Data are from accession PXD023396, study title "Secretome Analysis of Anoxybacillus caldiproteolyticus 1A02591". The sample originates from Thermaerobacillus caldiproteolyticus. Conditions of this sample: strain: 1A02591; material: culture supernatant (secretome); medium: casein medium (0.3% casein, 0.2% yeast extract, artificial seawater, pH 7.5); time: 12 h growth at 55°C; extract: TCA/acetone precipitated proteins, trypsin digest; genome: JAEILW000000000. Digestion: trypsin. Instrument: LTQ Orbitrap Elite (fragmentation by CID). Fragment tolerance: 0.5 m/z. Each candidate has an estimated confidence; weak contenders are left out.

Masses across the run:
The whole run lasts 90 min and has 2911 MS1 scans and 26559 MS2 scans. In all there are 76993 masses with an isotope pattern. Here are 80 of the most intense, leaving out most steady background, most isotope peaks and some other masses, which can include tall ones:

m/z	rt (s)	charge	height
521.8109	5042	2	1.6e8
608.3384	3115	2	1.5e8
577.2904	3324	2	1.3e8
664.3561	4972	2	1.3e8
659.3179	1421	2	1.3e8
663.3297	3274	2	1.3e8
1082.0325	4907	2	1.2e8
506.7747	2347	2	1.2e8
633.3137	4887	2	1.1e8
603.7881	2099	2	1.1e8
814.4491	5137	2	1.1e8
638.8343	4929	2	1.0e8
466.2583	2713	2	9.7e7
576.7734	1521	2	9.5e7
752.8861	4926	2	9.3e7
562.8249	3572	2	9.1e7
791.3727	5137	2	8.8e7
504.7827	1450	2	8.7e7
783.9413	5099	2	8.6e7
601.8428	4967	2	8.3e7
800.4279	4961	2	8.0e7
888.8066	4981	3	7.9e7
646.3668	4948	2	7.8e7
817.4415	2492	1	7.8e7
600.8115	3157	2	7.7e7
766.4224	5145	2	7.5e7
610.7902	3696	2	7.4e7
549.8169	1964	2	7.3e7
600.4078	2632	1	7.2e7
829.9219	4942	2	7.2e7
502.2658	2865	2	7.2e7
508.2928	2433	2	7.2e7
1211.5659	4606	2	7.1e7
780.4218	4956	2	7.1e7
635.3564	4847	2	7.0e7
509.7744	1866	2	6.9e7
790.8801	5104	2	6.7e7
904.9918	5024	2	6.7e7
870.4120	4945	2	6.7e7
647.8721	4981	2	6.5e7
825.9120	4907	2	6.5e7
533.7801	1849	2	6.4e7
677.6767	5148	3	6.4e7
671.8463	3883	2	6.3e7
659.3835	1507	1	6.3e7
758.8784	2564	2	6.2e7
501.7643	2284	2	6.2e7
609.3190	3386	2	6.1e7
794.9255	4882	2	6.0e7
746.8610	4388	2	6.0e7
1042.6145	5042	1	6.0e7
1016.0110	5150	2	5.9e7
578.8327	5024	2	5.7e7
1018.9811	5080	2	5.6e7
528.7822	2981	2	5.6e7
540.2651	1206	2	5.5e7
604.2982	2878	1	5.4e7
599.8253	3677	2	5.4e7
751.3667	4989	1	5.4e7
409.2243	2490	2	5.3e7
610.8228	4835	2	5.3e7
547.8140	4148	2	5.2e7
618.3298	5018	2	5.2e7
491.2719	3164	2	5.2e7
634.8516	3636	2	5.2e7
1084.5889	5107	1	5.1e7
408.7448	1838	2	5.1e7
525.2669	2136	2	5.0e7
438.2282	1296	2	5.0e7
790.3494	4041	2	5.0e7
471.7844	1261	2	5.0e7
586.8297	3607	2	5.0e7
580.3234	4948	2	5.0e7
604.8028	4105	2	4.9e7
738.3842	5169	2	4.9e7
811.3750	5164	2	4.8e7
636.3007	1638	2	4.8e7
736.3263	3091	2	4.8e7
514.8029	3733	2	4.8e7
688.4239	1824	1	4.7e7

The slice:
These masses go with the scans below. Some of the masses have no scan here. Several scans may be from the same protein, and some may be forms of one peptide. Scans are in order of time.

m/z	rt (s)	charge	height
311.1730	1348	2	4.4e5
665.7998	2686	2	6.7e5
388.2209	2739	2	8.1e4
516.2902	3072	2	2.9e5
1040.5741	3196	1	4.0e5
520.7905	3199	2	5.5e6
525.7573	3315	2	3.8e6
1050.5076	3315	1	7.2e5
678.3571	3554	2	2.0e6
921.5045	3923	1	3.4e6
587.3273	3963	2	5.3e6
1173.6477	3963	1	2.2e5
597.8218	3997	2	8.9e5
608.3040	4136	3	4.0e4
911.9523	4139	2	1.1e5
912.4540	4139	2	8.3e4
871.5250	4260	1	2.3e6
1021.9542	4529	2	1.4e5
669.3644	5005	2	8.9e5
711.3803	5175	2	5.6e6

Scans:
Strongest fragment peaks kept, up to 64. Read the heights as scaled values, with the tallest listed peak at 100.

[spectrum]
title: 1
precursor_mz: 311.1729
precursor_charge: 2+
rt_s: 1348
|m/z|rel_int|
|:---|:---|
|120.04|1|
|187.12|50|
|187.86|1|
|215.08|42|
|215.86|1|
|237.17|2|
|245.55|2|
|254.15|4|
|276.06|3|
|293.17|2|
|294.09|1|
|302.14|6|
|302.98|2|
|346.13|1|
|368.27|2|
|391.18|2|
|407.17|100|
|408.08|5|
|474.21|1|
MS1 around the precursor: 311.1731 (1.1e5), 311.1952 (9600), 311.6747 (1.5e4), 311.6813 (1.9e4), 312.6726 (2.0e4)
Identified fragments: nothing assigned
ID: none found

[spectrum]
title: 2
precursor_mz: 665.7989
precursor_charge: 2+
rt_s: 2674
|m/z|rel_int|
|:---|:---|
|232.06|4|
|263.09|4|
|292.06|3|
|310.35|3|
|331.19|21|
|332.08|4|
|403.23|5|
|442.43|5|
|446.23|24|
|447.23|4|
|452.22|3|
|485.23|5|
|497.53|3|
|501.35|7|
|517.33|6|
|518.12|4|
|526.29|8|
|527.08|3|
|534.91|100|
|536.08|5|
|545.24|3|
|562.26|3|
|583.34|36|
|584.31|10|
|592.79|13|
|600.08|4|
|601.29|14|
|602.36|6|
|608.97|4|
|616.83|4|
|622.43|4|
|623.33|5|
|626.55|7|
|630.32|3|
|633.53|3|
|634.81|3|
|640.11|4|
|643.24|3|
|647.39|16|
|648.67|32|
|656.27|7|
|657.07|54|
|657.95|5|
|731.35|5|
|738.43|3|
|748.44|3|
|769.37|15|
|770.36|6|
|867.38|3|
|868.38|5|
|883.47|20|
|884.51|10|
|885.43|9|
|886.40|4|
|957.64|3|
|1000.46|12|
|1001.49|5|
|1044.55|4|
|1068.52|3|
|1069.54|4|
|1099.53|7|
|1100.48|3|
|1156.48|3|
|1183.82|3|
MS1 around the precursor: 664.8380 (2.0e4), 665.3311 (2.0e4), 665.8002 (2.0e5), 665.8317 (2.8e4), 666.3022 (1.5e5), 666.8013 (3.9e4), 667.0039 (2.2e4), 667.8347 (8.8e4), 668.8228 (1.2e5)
Identified fragments:
y2 232.06
y3 331.19
y4 446.23
y5 583.34
y6 769.37
y7 883.47
y9 1068.52
y9²⁺ 534.91
b2 263.09
b5 562.26
b6 748.44
b7 885.43
b8 1000.46
b9 1099.53
b10 1156.48
b5-NH3 545.24
b6-NH3 731.35
b7-H2O 867.38
b7-NH3 868.38
precursor-H2O²⁺ 657.07
y4 13C 447.23
y5 13C 584.31
y6 13C 770.36
y7 13C 884.51
b7 13C 886.40
b8 13C 1001.49
b9 13C 1100.48
ID: FDGQNWHDVGR, probability 99%

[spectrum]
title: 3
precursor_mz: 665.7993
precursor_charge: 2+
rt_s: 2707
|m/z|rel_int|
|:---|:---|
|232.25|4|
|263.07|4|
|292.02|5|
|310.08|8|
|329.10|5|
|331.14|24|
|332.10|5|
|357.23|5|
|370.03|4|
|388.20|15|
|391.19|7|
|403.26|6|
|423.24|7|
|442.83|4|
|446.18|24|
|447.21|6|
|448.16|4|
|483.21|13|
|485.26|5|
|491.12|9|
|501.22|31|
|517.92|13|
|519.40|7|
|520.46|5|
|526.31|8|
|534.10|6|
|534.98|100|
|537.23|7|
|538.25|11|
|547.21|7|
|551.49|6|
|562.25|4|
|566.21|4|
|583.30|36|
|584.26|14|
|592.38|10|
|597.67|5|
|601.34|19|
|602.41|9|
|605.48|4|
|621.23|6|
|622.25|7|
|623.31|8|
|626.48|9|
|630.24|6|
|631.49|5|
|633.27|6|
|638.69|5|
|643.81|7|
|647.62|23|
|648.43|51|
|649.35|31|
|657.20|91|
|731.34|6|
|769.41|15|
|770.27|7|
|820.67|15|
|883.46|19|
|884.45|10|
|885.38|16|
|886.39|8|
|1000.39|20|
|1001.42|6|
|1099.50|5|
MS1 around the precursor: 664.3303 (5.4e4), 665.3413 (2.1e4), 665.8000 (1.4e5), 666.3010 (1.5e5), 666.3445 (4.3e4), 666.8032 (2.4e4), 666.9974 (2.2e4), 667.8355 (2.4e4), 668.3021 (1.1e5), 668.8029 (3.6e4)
The same precursor as scan 2. The peaks in common include scan 2's b9, y2, y3, y4, y5, y6, y7 and y9²⁺.
Identified fragments:
y2 232.25
y3 331.14
y4 446.18
y5 583.30
y6 769.41
y7 883.46
y9²⁺ 534.98
y10²⁺ 592.38
b2 263.07
b4 448.16
b5 562.25
b7 885.38
b8 1000.39
b9 1099.50
y5-NH3 566.21
b6-NH3 731.34
precursor-H2O²⁺ 657.20
y4 13C 447.21
y5 13C 584.26
y6 13C 770.27
y7 13C 884.45
b7 13C 886.39
b8 13C 1001.42
ID: FDGQNWHDVGR, probability 99%

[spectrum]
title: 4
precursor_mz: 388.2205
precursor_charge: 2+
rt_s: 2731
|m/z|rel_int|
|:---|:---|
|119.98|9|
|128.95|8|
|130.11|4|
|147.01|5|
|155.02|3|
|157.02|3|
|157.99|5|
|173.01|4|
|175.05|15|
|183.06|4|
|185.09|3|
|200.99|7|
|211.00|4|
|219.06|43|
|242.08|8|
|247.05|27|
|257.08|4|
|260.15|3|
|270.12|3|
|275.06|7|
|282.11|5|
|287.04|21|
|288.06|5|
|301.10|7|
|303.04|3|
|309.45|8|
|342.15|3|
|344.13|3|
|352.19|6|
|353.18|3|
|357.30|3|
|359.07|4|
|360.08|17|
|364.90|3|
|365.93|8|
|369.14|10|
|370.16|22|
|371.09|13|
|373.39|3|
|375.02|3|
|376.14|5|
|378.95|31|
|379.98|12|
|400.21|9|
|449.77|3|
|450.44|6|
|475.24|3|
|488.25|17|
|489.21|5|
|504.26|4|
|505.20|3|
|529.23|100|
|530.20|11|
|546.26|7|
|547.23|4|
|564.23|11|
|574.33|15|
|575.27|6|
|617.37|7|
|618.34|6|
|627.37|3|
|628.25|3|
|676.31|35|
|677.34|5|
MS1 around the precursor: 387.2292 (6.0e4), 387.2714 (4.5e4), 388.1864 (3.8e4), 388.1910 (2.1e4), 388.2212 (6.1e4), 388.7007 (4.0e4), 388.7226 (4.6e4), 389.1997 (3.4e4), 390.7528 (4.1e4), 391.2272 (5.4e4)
Identified fragments:
y1 175.05
b2 200.99
y1-H2O 157.02
y1-NH3 157.99
b2-H2O 183.06
a2 173.01
a3 260.15
y4 or b5 488.25
precursor-H2O²⁺ 378.95
ID: AESLSLR, probability 80%

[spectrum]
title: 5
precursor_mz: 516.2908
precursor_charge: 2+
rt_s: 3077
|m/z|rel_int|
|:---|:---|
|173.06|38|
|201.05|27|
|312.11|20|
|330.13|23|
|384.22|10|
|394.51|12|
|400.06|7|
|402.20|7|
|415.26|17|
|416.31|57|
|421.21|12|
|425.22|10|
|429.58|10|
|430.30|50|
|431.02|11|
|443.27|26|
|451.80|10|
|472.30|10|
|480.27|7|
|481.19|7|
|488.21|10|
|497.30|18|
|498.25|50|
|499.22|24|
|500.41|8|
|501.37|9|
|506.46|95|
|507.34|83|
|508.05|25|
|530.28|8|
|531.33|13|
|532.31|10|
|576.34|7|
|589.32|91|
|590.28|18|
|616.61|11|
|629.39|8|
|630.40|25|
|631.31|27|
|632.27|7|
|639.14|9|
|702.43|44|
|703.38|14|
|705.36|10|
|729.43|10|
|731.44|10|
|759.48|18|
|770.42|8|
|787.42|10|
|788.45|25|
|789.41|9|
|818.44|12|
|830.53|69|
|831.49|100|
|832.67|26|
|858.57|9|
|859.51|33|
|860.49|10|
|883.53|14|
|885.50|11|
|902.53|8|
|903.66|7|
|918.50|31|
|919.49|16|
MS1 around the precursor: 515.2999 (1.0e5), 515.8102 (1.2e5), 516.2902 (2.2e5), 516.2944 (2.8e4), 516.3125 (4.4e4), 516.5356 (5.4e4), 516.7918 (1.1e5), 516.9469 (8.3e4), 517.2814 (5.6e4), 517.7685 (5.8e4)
Identified fragments:
y5 532.31
y6 589.32
y7 702.43
y8 831.49
y8²⁺ 416.31
y9 918.50
b2 201.05
b3 330.13
b4 443.27
b9 885.50
b3-H2O 312.11
b4-H2O 425.22
a2 173.06
a4 415.26
a5 472.30
a8 770.42
y6 13C 590.28
y7 13C 703.38
y8 13C 832.67
y9 13C 919.49
ID: ISELGNALSK, probability 99%

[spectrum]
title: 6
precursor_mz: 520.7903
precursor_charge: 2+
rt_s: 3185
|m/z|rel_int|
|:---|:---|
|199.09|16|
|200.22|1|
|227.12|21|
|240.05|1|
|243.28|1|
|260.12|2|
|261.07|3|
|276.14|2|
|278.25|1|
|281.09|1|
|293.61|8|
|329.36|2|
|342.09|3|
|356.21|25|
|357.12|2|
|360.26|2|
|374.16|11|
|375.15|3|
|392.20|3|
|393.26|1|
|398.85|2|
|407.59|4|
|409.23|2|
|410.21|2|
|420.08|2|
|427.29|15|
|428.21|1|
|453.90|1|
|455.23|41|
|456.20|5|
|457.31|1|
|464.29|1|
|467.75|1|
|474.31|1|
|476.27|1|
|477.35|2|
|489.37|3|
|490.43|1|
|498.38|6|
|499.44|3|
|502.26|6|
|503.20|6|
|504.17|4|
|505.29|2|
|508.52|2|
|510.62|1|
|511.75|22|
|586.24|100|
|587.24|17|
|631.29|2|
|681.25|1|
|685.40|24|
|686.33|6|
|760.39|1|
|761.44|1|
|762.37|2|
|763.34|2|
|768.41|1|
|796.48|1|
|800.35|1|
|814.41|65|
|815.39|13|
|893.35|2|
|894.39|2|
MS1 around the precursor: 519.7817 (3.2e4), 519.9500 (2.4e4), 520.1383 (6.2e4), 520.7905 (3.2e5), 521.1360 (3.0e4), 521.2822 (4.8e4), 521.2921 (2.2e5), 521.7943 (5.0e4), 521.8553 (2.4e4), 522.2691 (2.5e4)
Identified fragments:
y4 489.37
y5 586.24
y5²⁺ 293.61
y6 685.40
y7 814.41
b2 227.12
b3 356.21
b4 455.23
y3-H2O 342.09
a2 199.09
a4 427.29
precursor-H2O²⁺ 511.75
b3 13C 357.12
b4 13C 456.20
y4 13C 490.43
y5 13C 587.24
y6 13C 686.33
y7 13C 815.39
ID: LIEVPEANR, probability 99%

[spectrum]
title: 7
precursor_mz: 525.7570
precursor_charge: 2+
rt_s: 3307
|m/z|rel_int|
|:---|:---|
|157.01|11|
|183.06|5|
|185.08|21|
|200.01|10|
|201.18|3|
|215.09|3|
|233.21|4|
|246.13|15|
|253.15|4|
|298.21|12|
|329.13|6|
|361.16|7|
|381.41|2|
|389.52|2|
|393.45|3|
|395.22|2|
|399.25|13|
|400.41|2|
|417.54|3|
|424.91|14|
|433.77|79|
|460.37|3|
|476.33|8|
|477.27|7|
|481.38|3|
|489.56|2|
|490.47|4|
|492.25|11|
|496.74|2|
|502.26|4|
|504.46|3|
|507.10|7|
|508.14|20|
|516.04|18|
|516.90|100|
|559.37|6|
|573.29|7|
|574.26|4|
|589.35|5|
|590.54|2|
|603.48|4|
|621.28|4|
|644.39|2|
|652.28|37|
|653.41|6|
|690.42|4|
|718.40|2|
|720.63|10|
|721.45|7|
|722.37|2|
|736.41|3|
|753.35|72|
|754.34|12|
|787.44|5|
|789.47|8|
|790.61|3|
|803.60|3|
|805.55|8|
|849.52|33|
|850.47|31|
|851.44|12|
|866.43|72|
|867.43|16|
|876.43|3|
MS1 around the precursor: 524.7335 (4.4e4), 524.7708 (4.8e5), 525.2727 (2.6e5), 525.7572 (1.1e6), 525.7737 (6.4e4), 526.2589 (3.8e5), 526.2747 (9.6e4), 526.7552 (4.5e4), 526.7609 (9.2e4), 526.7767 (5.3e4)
Identified fragments:
y2 246.13
y3 361.16
y4 492.25
y5 652.28
y6 753.35
y7 866.43
y7²⁺ 433.77
b2 185.08
b3 298.21
b4 399.25
b5 559.37
b6 690.42
b8 876.43
y7-H2O²⁺ 424.91
b7-H2O 787.44
a2 or y1-H2O 157.01
precursor-H2O²⁺ 516.90
b4 13C 400.41
y5 13C 653.41
y6 13C 754.34
y7 13C 867.43
ID: AILTC(cam)MDAR, probability 99%

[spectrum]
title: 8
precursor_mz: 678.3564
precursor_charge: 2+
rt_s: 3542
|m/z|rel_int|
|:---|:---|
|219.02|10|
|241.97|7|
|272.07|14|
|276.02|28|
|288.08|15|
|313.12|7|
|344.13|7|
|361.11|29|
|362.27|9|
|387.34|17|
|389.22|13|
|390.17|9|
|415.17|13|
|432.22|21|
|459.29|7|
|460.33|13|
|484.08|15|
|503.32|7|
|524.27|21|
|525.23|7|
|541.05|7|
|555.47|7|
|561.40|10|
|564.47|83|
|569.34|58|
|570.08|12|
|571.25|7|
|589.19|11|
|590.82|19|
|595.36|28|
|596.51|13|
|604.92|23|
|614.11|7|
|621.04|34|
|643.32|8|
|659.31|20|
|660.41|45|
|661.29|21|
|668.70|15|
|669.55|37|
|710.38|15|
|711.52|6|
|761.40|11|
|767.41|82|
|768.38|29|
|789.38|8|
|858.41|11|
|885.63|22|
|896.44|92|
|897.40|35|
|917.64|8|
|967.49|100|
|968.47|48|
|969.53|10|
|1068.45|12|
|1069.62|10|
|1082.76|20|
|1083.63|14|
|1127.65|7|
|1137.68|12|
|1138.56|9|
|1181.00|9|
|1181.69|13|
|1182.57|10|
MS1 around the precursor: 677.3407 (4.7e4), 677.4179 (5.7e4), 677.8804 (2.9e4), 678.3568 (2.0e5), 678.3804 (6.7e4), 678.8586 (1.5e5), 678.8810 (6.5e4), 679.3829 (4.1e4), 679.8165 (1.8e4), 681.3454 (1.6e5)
Identified fragments:
y2 288.08
y3 387.34
y4 524.27
y5 595.36
y6 710.38
y7 767.41
y8 896.44
y9 967.49
y10²⁺ 541.05
y11 1137.68
y11²⁺ 569.34
y12²⁺ 604.92
b2 219.02
b3 276.02
b4 389.22
b5 460.33
b6 589.19
b8 761.40
b11 1068.45
b12 1181.69
a5 432.22
precursor-H2O²⁺ 669.55
y4 13C 525.23
y5 13C 596.51
y6 13C 711.52
y7 13C 768.38
y8 13C 897.40
y9 13C 968.47
b11 13C 1069.62
y11 13C 1138.56
b12 13C 1182.57
ID: FAGLAEGDAHVIR, probability 99%

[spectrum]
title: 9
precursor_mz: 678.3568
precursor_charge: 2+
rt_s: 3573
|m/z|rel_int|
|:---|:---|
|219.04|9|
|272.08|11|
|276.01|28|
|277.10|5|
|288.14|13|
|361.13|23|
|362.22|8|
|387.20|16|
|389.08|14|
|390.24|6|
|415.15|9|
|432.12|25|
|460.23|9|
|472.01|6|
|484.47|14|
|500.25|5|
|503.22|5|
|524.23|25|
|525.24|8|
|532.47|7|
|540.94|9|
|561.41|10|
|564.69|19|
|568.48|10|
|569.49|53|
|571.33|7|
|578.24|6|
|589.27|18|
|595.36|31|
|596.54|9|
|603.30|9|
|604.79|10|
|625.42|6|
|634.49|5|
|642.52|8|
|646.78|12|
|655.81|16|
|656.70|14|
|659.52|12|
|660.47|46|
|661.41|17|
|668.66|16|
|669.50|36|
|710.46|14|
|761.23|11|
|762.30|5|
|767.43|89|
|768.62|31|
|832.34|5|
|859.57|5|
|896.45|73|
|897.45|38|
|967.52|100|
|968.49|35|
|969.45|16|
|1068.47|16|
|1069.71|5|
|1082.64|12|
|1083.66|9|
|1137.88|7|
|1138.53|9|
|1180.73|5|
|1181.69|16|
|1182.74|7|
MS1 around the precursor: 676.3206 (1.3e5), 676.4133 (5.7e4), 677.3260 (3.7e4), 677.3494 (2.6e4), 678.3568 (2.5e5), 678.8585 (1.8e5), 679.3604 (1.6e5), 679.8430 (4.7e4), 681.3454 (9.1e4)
Same precursor as scan 8. Recurring here: that scan's y5, y6, y7, y8, y9, y10²⁺, y11²⁺ and y12²⁺.
Identified fragments:
y2 288.14
y3 387.20
y4 524.23
y5 595.36
y6 710.46
y7 767.43
y8 896.45
y9 967.52
y9²⁺ 484.47
y10²⁺ 540.94
y11²⁺ 569.49
y12²⁺ 604.79
b2 219.04
b3 276.01
b4 389.08
b5 460.23
b6 589.27
b8 761.23
b9 832.34
b10 969.45
b11 1068.47
b12 1181.69
y5-NH3 578.24
b6-H2O 571.33
a4 361.13
precursor-H2O²⁺ 669.50
y4 13C 525.24
y5 13C 596.54
b8 13C 762.30
y7 13C 768.62
y8 13C 897.45
y9 13C 968.49
b12 13C 1182.74
ID: FAGLAEGDAHVIR, probability 99%

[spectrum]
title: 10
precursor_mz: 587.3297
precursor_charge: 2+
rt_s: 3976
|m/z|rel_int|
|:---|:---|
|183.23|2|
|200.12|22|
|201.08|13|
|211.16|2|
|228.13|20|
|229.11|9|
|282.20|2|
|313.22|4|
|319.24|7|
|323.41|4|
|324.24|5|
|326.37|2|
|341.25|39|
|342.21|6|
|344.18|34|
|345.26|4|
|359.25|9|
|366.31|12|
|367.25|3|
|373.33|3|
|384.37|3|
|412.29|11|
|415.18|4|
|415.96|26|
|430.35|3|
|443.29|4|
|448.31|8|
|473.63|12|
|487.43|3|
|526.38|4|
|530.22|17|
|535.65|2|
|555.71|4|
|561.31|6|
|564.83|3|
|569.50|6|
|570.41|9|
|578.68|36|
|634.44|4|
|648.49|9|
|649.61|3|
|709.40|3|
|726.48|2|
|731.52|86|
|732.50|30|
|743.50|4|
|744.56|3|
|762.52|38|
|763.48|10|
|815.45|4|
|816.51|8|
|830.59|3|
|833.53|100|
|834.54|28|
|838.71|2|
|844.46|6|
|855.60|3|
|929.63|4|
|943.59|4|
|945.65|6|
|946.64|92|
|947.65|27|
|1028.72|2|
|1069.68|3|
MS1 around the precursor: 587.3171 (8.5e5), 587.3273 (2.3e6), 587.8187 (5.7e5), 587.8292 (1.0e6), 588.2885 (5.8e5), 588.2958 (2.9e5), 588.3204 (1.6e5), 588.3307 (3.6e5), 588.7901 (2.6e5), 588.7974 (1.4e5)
Identified fragments:
y3 319.24
y4 448.31
y5 561.31
y6 648.49
y7 762.52
y8 833.53
y9 946.64
b2 228.13
b3 341.25
b4 412.29
b5 526.38
b7 726.48
b8 855.60
y4-H2O 430.35
y8-H2O 815.45
y8-NH3 816.51
y9-NH3 929.63
b2-NH3 211.16
b3-H2O 323.41
b3-NH3 324.24
b7-NH3 709.40
a3 313.22
a4 384.37
a2 or y2-H2O 200.12
precursor-H2O²⁺ 578.68
y6 13C 649.61
y7 13C 763.48
y8 13C 834.54
y9 13C 947.65
ID: NLLANSLETAK, probability 99%

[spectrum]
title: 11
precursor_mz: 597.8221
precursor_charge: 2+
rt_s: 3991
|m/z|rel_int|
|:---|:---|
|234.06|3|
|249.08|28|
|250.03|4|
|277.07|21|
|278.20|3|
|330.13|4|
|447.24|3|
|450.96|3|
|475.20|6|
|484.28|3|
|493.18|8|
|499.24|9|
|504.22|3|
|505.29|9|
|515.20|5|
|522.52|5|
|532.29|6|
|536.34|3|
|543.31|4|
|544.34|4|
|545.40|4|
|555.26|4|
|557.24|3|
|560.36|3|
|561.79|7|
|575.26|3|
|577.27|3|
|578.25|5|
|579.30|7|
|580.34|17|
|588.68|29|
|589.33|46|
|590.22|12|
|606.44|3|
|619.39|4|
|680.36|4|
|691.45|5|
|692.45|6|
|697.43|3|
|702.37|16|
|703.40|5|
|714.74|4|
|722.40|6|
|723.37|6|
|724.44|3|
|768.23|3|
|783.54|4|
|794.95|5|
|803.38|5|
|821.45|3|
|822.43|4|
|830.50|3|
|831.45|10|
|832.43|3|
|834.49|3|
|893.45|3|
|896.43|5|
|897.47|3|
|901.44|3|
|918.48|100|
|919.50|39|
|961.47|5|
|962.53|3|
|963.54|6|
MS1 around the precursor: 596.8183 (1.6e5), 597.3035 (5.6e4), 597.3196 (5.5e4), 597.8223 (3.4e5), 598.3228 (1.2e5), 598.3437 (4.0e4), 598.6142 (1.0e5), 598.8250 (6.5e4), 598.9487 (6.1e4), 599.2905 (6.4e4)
Against scan 5, the neutral mass is about 163.06 Da heavier. The peaks in common include that scan's y5, y6, y7, y8 and y9. Moved by the same mass: that scan's b3 to 493.18 (b4 here).
Identified fragments:
y2 234.06
y5 532.29
y6 589.33
y7 702.37
y8 831.45
y9 918.48
b2 277.07
b4 493.18
b9 961.47
y3-NH3 330.13
y9-NH3 901.44
b4-H2O 475.20
a2 249.08
a5 578.25
precursor-H2O²⁺ 588.68
y6 13C 590.22
y7 13C 703.40
y8 13C 832.43
y9 13C 919.50
b9 13C 962.53
ID: YISELGNALSK, probability 99%

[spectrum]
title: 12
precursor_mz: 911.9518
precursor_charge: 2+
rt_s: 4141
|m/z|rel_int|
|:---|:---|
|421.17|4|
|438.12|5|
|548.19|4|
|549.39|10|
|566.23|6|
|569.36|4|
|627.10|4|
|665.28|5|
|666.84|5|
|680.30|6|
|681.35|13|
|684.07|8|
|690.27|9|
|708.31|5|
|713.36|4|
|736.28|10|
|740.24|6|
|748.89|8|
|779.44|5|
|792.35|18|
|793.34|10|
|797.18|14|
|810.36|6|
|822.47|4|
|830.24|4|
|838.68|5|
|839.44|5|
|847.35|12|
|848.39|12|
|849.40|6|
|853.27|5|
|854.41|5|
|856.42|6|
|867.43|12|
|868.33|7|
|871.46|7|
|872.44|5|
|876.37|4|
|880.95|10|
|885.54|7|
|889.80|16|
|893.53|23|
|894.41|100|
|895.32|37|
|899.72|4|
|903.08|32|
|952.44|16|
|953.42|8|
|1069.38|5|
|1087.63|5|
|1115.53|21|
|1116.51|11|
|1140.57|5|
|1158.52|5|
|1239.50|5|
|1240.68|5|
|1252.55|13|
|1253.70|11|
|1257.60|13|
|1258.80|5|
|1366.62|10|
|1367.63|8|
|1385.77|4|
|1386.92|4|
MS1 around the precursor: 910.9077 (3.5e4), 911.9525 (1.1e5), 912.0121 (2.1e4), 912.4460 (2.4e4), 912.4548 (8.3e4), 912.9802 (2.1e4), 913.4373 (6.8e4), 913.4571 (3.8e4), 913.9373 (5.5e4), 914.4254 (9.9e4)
Identified fragments:
y3 438.12
y4 566.23
y5 665.28
y6 736.28
y8 952.44
y9 1115.53
y10 1252.55
y11 1366.62
y11²⁺ 684.07
y13²⁺ 797.18
b6 708.31
b7 871.46
b9 1087.63
b10 1158.52
b11 1257.60
b12 1385.77
y3-NH3 421.17
y4-H2O 548.19
b6-H2O 690.27
b9-H2O 1069.38
b10-H2O 1140.57
b11-H2O 1239.50
a6 680.30
y9-H2O²⁺ or y4-NH3 549.39
y14²⁺ or y7-H2O 847.35
precursor-H2O²⁺ 903.08
b7 13C 872.44
y8 13C 953.42
y9 13C 1116.51
y10 13C 1253.70
b12 13C 1386.92
ID: ETILNHYSEAVQQYK, probability 99%

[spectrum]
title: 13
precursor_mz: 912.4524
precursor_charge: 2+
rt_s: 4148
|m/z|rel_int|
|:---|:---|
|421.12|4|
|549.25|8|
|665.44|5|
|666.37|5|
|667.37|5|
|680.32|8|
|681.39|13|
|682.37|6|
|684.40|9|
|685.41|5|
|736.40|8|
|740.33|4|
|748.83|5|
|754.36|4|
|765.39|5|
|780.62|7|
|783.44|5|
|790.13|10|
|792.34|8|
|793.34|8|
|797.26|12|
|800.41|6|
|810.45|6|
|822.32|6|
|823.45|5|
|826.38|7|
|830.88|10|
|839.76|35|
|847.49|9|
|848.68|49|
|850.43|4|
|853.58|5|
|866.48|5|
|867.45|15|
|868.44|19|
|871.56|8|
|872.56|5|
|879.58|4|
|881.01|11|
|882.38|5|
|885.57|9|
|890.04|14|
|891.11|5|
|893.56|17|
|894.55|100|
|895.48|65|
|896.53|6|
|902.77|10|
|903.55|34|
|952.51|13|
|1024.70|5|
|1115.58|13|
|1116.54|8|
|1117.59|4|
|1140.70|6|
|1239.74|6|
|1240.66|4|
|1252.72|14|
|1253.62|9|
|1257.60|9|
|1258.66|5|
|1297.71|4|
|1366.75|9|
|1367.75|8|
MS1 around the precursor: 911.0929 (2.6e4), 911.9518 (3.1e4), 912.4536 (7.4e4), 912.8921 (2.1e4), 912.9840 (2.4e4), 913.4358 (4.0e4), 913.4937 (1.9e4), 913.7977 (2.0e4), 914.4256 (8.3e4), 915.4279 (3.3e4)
Identified fragments:
y5 665.44
y6 736.40
y8 952.51
y9 1115.58
y10 1252.72
y11 1366.75
y13²⁺ 797.26
b7 871.56
b11 1257.60
b7-H2O 853.58
b10-H2O 1140.70
b11-H2O 1239.74
a6 680.32
y4-NH3 or y9-H2O²⁺ 549.25
y7-H2O or y14²⁺ 847.49
b7 13C 872.56
y9 13C 1116.54
y10 13C 1253.62
b11 13C 1258.66
ID: ETILNHYSEAVQQYK via the M+1 peak, probability 99%

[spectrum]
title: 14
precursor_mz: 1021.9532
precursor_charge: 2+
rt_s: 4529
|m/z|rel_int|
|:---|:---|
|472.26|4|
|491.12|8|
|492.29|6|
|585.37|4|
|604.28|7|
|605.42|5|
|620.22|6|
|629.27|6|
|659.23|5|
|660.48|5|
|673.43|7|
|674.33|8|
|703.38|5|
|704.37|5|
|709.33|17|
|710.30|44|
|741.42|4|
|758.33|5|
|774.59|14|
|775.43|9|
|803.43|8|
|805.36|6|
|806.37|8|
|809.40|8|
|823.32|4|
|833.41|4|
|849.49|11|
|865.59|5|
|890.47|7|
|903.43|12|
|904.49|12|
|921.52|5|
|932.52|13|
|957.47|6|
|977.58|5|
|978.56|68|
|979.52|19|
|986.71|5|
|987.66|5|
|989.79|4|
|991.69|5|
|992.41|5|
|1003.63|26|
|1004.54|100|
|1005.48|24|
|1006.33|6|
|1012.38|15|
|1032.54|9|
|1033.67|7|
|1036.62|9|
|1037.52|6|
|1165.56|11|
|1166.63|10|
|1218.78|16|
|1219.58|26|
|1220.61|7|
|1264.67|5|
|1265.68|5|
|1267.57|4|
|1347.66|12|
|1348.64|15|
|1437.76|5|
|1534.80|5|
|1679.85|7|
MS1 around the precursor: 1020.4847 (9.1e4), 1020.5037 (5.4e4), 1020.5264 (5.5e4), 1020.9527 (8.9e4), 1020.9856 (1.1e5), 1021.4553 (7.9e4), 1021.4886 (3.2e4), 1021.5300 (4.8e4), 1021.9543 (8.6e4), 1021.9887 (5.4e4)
Identified fragments:
y6 673.43
y7 774.59
y8 903.43
y9 1032.54
y10 1218.78
y11 1347.66
y11²⁺ 674.33
b6 823.32
b9 1267.57
b4-NH3 491.12
b6-H2O 805.36
b6-NH3 806.37
b7-NH3 992.41
y7 13C 775.43
y9 13C 1033.67
ID: QYDTWEWEETNNVQAK via the M+2 peak, probability 75%; QYDTWEWEETNN(deam)VQAK via the M+1 peak, probability 10%; QYDTWEWEETN(deam)NVQAK via the M+1 peak, probability 5%
Either deamidation, or the instrument picked a heavier isotope.

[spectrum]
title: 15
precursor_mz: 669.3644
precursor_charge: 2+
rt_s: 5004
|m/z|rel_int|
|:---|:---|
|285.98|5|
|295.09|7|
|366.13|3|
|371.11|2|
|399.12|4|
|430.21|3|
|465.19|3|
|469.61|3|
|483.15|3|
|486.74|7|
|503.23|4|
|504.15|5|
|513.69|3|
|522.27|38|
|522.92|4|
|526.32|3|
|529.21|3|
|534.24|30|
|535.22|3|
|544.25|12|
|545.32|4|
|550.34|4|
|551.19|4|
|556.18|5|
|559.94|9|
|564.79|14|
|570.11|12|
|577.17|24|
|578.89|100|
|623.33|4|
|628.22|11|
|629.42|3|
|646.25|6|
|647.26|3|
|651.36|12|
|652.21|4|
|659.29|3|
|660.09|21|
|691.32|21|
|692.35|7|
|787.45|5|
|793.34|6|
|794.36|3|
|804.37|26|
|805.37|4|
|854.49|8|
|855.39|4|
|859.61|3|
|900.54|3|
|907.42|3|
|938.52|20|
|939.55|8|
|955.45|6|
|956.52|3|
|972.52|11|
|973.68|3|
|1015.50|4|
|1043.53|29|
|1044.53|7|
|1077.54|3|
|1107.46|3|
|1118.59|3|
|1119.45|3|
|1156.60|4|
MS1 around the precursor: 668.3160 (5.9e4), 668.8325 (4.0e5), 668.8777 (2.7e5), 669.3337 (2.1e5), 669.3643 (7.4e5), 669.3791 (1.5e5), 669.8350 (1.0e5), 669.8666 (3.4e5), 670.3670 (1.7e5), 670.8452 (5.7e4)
Identified fragments:
y2 295.09
y3 366.13
y7 804.37
b5 534.24
b9 972.52
b10 1043.53
b10²⁺ 522.27
b11 1156.60
b11²⁺ 578.89
y7-NH3 787.45
b9-NH3 955.45
a10 1015.50
precursor-H2O²⁺ 660.09
b5 13C 535.22
y7 13C 805.37
b9-NH3 13C 956.52
b9 13C 973.68
b10 13C 1044.53
ID: SHPLVPNNIAIY, probability 80%

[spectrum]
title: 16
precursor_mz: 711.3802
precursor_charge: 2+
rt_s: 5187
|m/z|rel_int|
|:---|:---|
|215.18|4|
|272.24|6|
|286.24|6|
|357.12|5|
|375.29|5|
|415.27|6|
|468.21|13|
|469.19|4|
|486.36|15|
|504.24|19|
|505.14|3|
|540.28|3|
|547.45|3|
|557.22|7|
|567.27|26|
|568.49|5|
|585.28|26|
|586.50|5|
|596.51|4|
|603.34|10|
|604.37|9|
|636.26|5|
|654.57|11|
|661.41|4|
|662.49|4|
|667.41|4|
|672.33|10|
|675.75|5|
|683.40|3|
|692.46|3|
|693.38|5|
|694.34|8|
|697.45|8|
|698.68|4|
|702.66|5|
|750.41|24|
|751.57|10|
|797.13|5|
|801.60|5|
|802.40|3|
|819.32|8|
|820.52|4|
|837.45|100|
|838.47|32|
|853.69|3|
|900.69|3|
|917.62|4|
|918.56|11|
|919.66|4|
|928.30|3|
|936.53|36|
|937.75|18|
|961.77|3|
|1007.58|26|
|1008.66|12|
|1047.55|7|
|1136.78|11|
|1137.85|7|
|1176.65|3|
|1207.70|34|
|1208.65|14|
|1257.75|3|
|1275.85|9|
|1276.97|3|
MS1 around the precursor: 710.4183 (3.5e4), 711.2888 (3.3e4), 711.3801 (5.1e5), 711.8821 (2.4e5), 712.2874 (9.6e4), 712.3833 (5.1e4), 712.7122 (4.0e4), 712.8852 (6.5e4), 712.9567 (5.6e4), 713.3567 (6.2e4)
Identified fragments:
y3 375.29
y4 504.24
y5 603.34
y6 750.41
y7 837.45
y8 936.53
y9 1007.58
y10 1136.78
y11 1207.70
b2 215.18
b3 286.24
b4 415.27
b5 486.36
b6 585.28
b7 672.33
b9 918.56
b10 1047.55
b11 1176.65
b12 1275.85
b5-H2O 468.21
b6-H2O 567.27
b12-H2O 1257.75
b5-H2O 13C 469.19
y4 13C 505.14
y6 13C 751.57
y7 13C 838.47
b9 13C 919.66
y9 13C 1008.66
y10 13C 1137.85
y11 13C 1208.65
b12 13C 1276.97
ID: TLAEAVSFVEEVK, probability 99%

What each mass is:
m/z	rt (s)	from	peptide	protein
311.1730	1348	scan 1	not assigned	-
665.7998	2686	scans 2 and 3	FDGQNWHDVGR	carbonic anhydrase (A0A7V9Z7C1)
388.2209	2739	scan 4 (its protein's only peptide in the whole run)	AESLSLR (uncertain)	CBS domain containing-hemolysin-like protein (A0A7V9Z6A3), if the peptide is right (rests on one peptide)
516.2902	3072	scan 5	ISELGNALSK	Oligoribonuclease NrnB/cAMP/cGMP phosphodiesterase (DHH superfamily) (A0A7V9Z831)
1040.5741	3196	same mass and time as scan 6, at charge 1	LIEVPEANR	carbonic anhydrase (A0A7V9Z7C1)
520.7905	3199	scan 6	LIEVPEANR	carbonic anhydrase (A0A7V9Z7C1)
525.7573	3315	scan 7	AILTC(cam)MDAR	carbonic anhydrase (A0A7V9Z7C1)
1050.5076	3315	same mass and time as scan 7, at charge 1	AILTC(cam)MDAR	carbonic anhydrase (A0A7V9Z7C1)
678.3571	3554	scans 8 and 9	FAGLAEGDAHVIR	carbonic anhydrase (A0A7V9Z7C1)
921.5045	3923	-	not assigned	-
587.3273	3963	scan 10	NLLANSLETAK	carbonic anhydrase (A0A7V9Z7C1)
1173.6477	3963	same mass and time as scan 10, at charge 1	NLLANSLETAK	carbonic anhydrase (A0A7V9Z7C1)
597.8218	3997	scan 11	YISELGNALSK	Oligoribonuclease NrnB/cAMP/cGMP phosphodiesterase (DHH superfamily) (A0A7V9Z831)
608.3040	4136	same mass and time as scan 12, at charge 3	ETILNHYSEAVQQYK	Oligoribonuclease NrnB/cAMP/cGMP phosphodiesterase (DHH superfamily) (A0A7V9Z831)
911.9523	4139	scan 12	ETILNHYSEAVQQYK	Oligoribonuclease NrnB/cAMP/cGMP phosphodiesterase (DHH superfamily) (A0A7V9Z831)
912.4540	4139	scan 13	ETILNHYSEAVQQYK via the M+1 peak	Oligoribonuclease NrnB/cAMP/cGMP phosphodiesterase (DHH superfamily) (A0A7V9Z831)
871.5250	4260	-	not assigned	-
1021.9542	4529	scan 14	QYDTWEWEETNNVQAK via the M+2 peak (uncertain)	Oligoribonuclease NrnB/cAMP/cGMP phosphodiesterase (DHH superfamily) (A0A7V9Z831)
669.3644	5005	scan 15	SHPLVPNNIAIY (uncertain)	carbonic anhydrase (A0A7V9Z7C1), if the peptide is right
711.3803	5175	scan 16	TLAEAVSFVEEVK	tpiA

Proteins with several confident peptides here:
- Scans 2, 3, 6, 7, 8, 9 and 10: 5 peptides of carbonic anhydrase (HNR31_002082, A0A7V9Z7C1, Thermaerobacillus caldiproteolyticus). These scans cover residues 33-41, 47-59, 105-126 and 179-187 of its 193 residues. Scan 15 may belong here too.
- Scans 5, 11, 12, 13 and 14: 4 peptides of Oligoribonuclease NrnB/cAMP/cGMP phosphodiesterase (DHH superfamily) (HNR31_002596, A0A7V9Z831, Thermaerobacillus caldiproteolyticus). These scans cover residues 141-156, 230-240 and 394-408 of its 413 residues.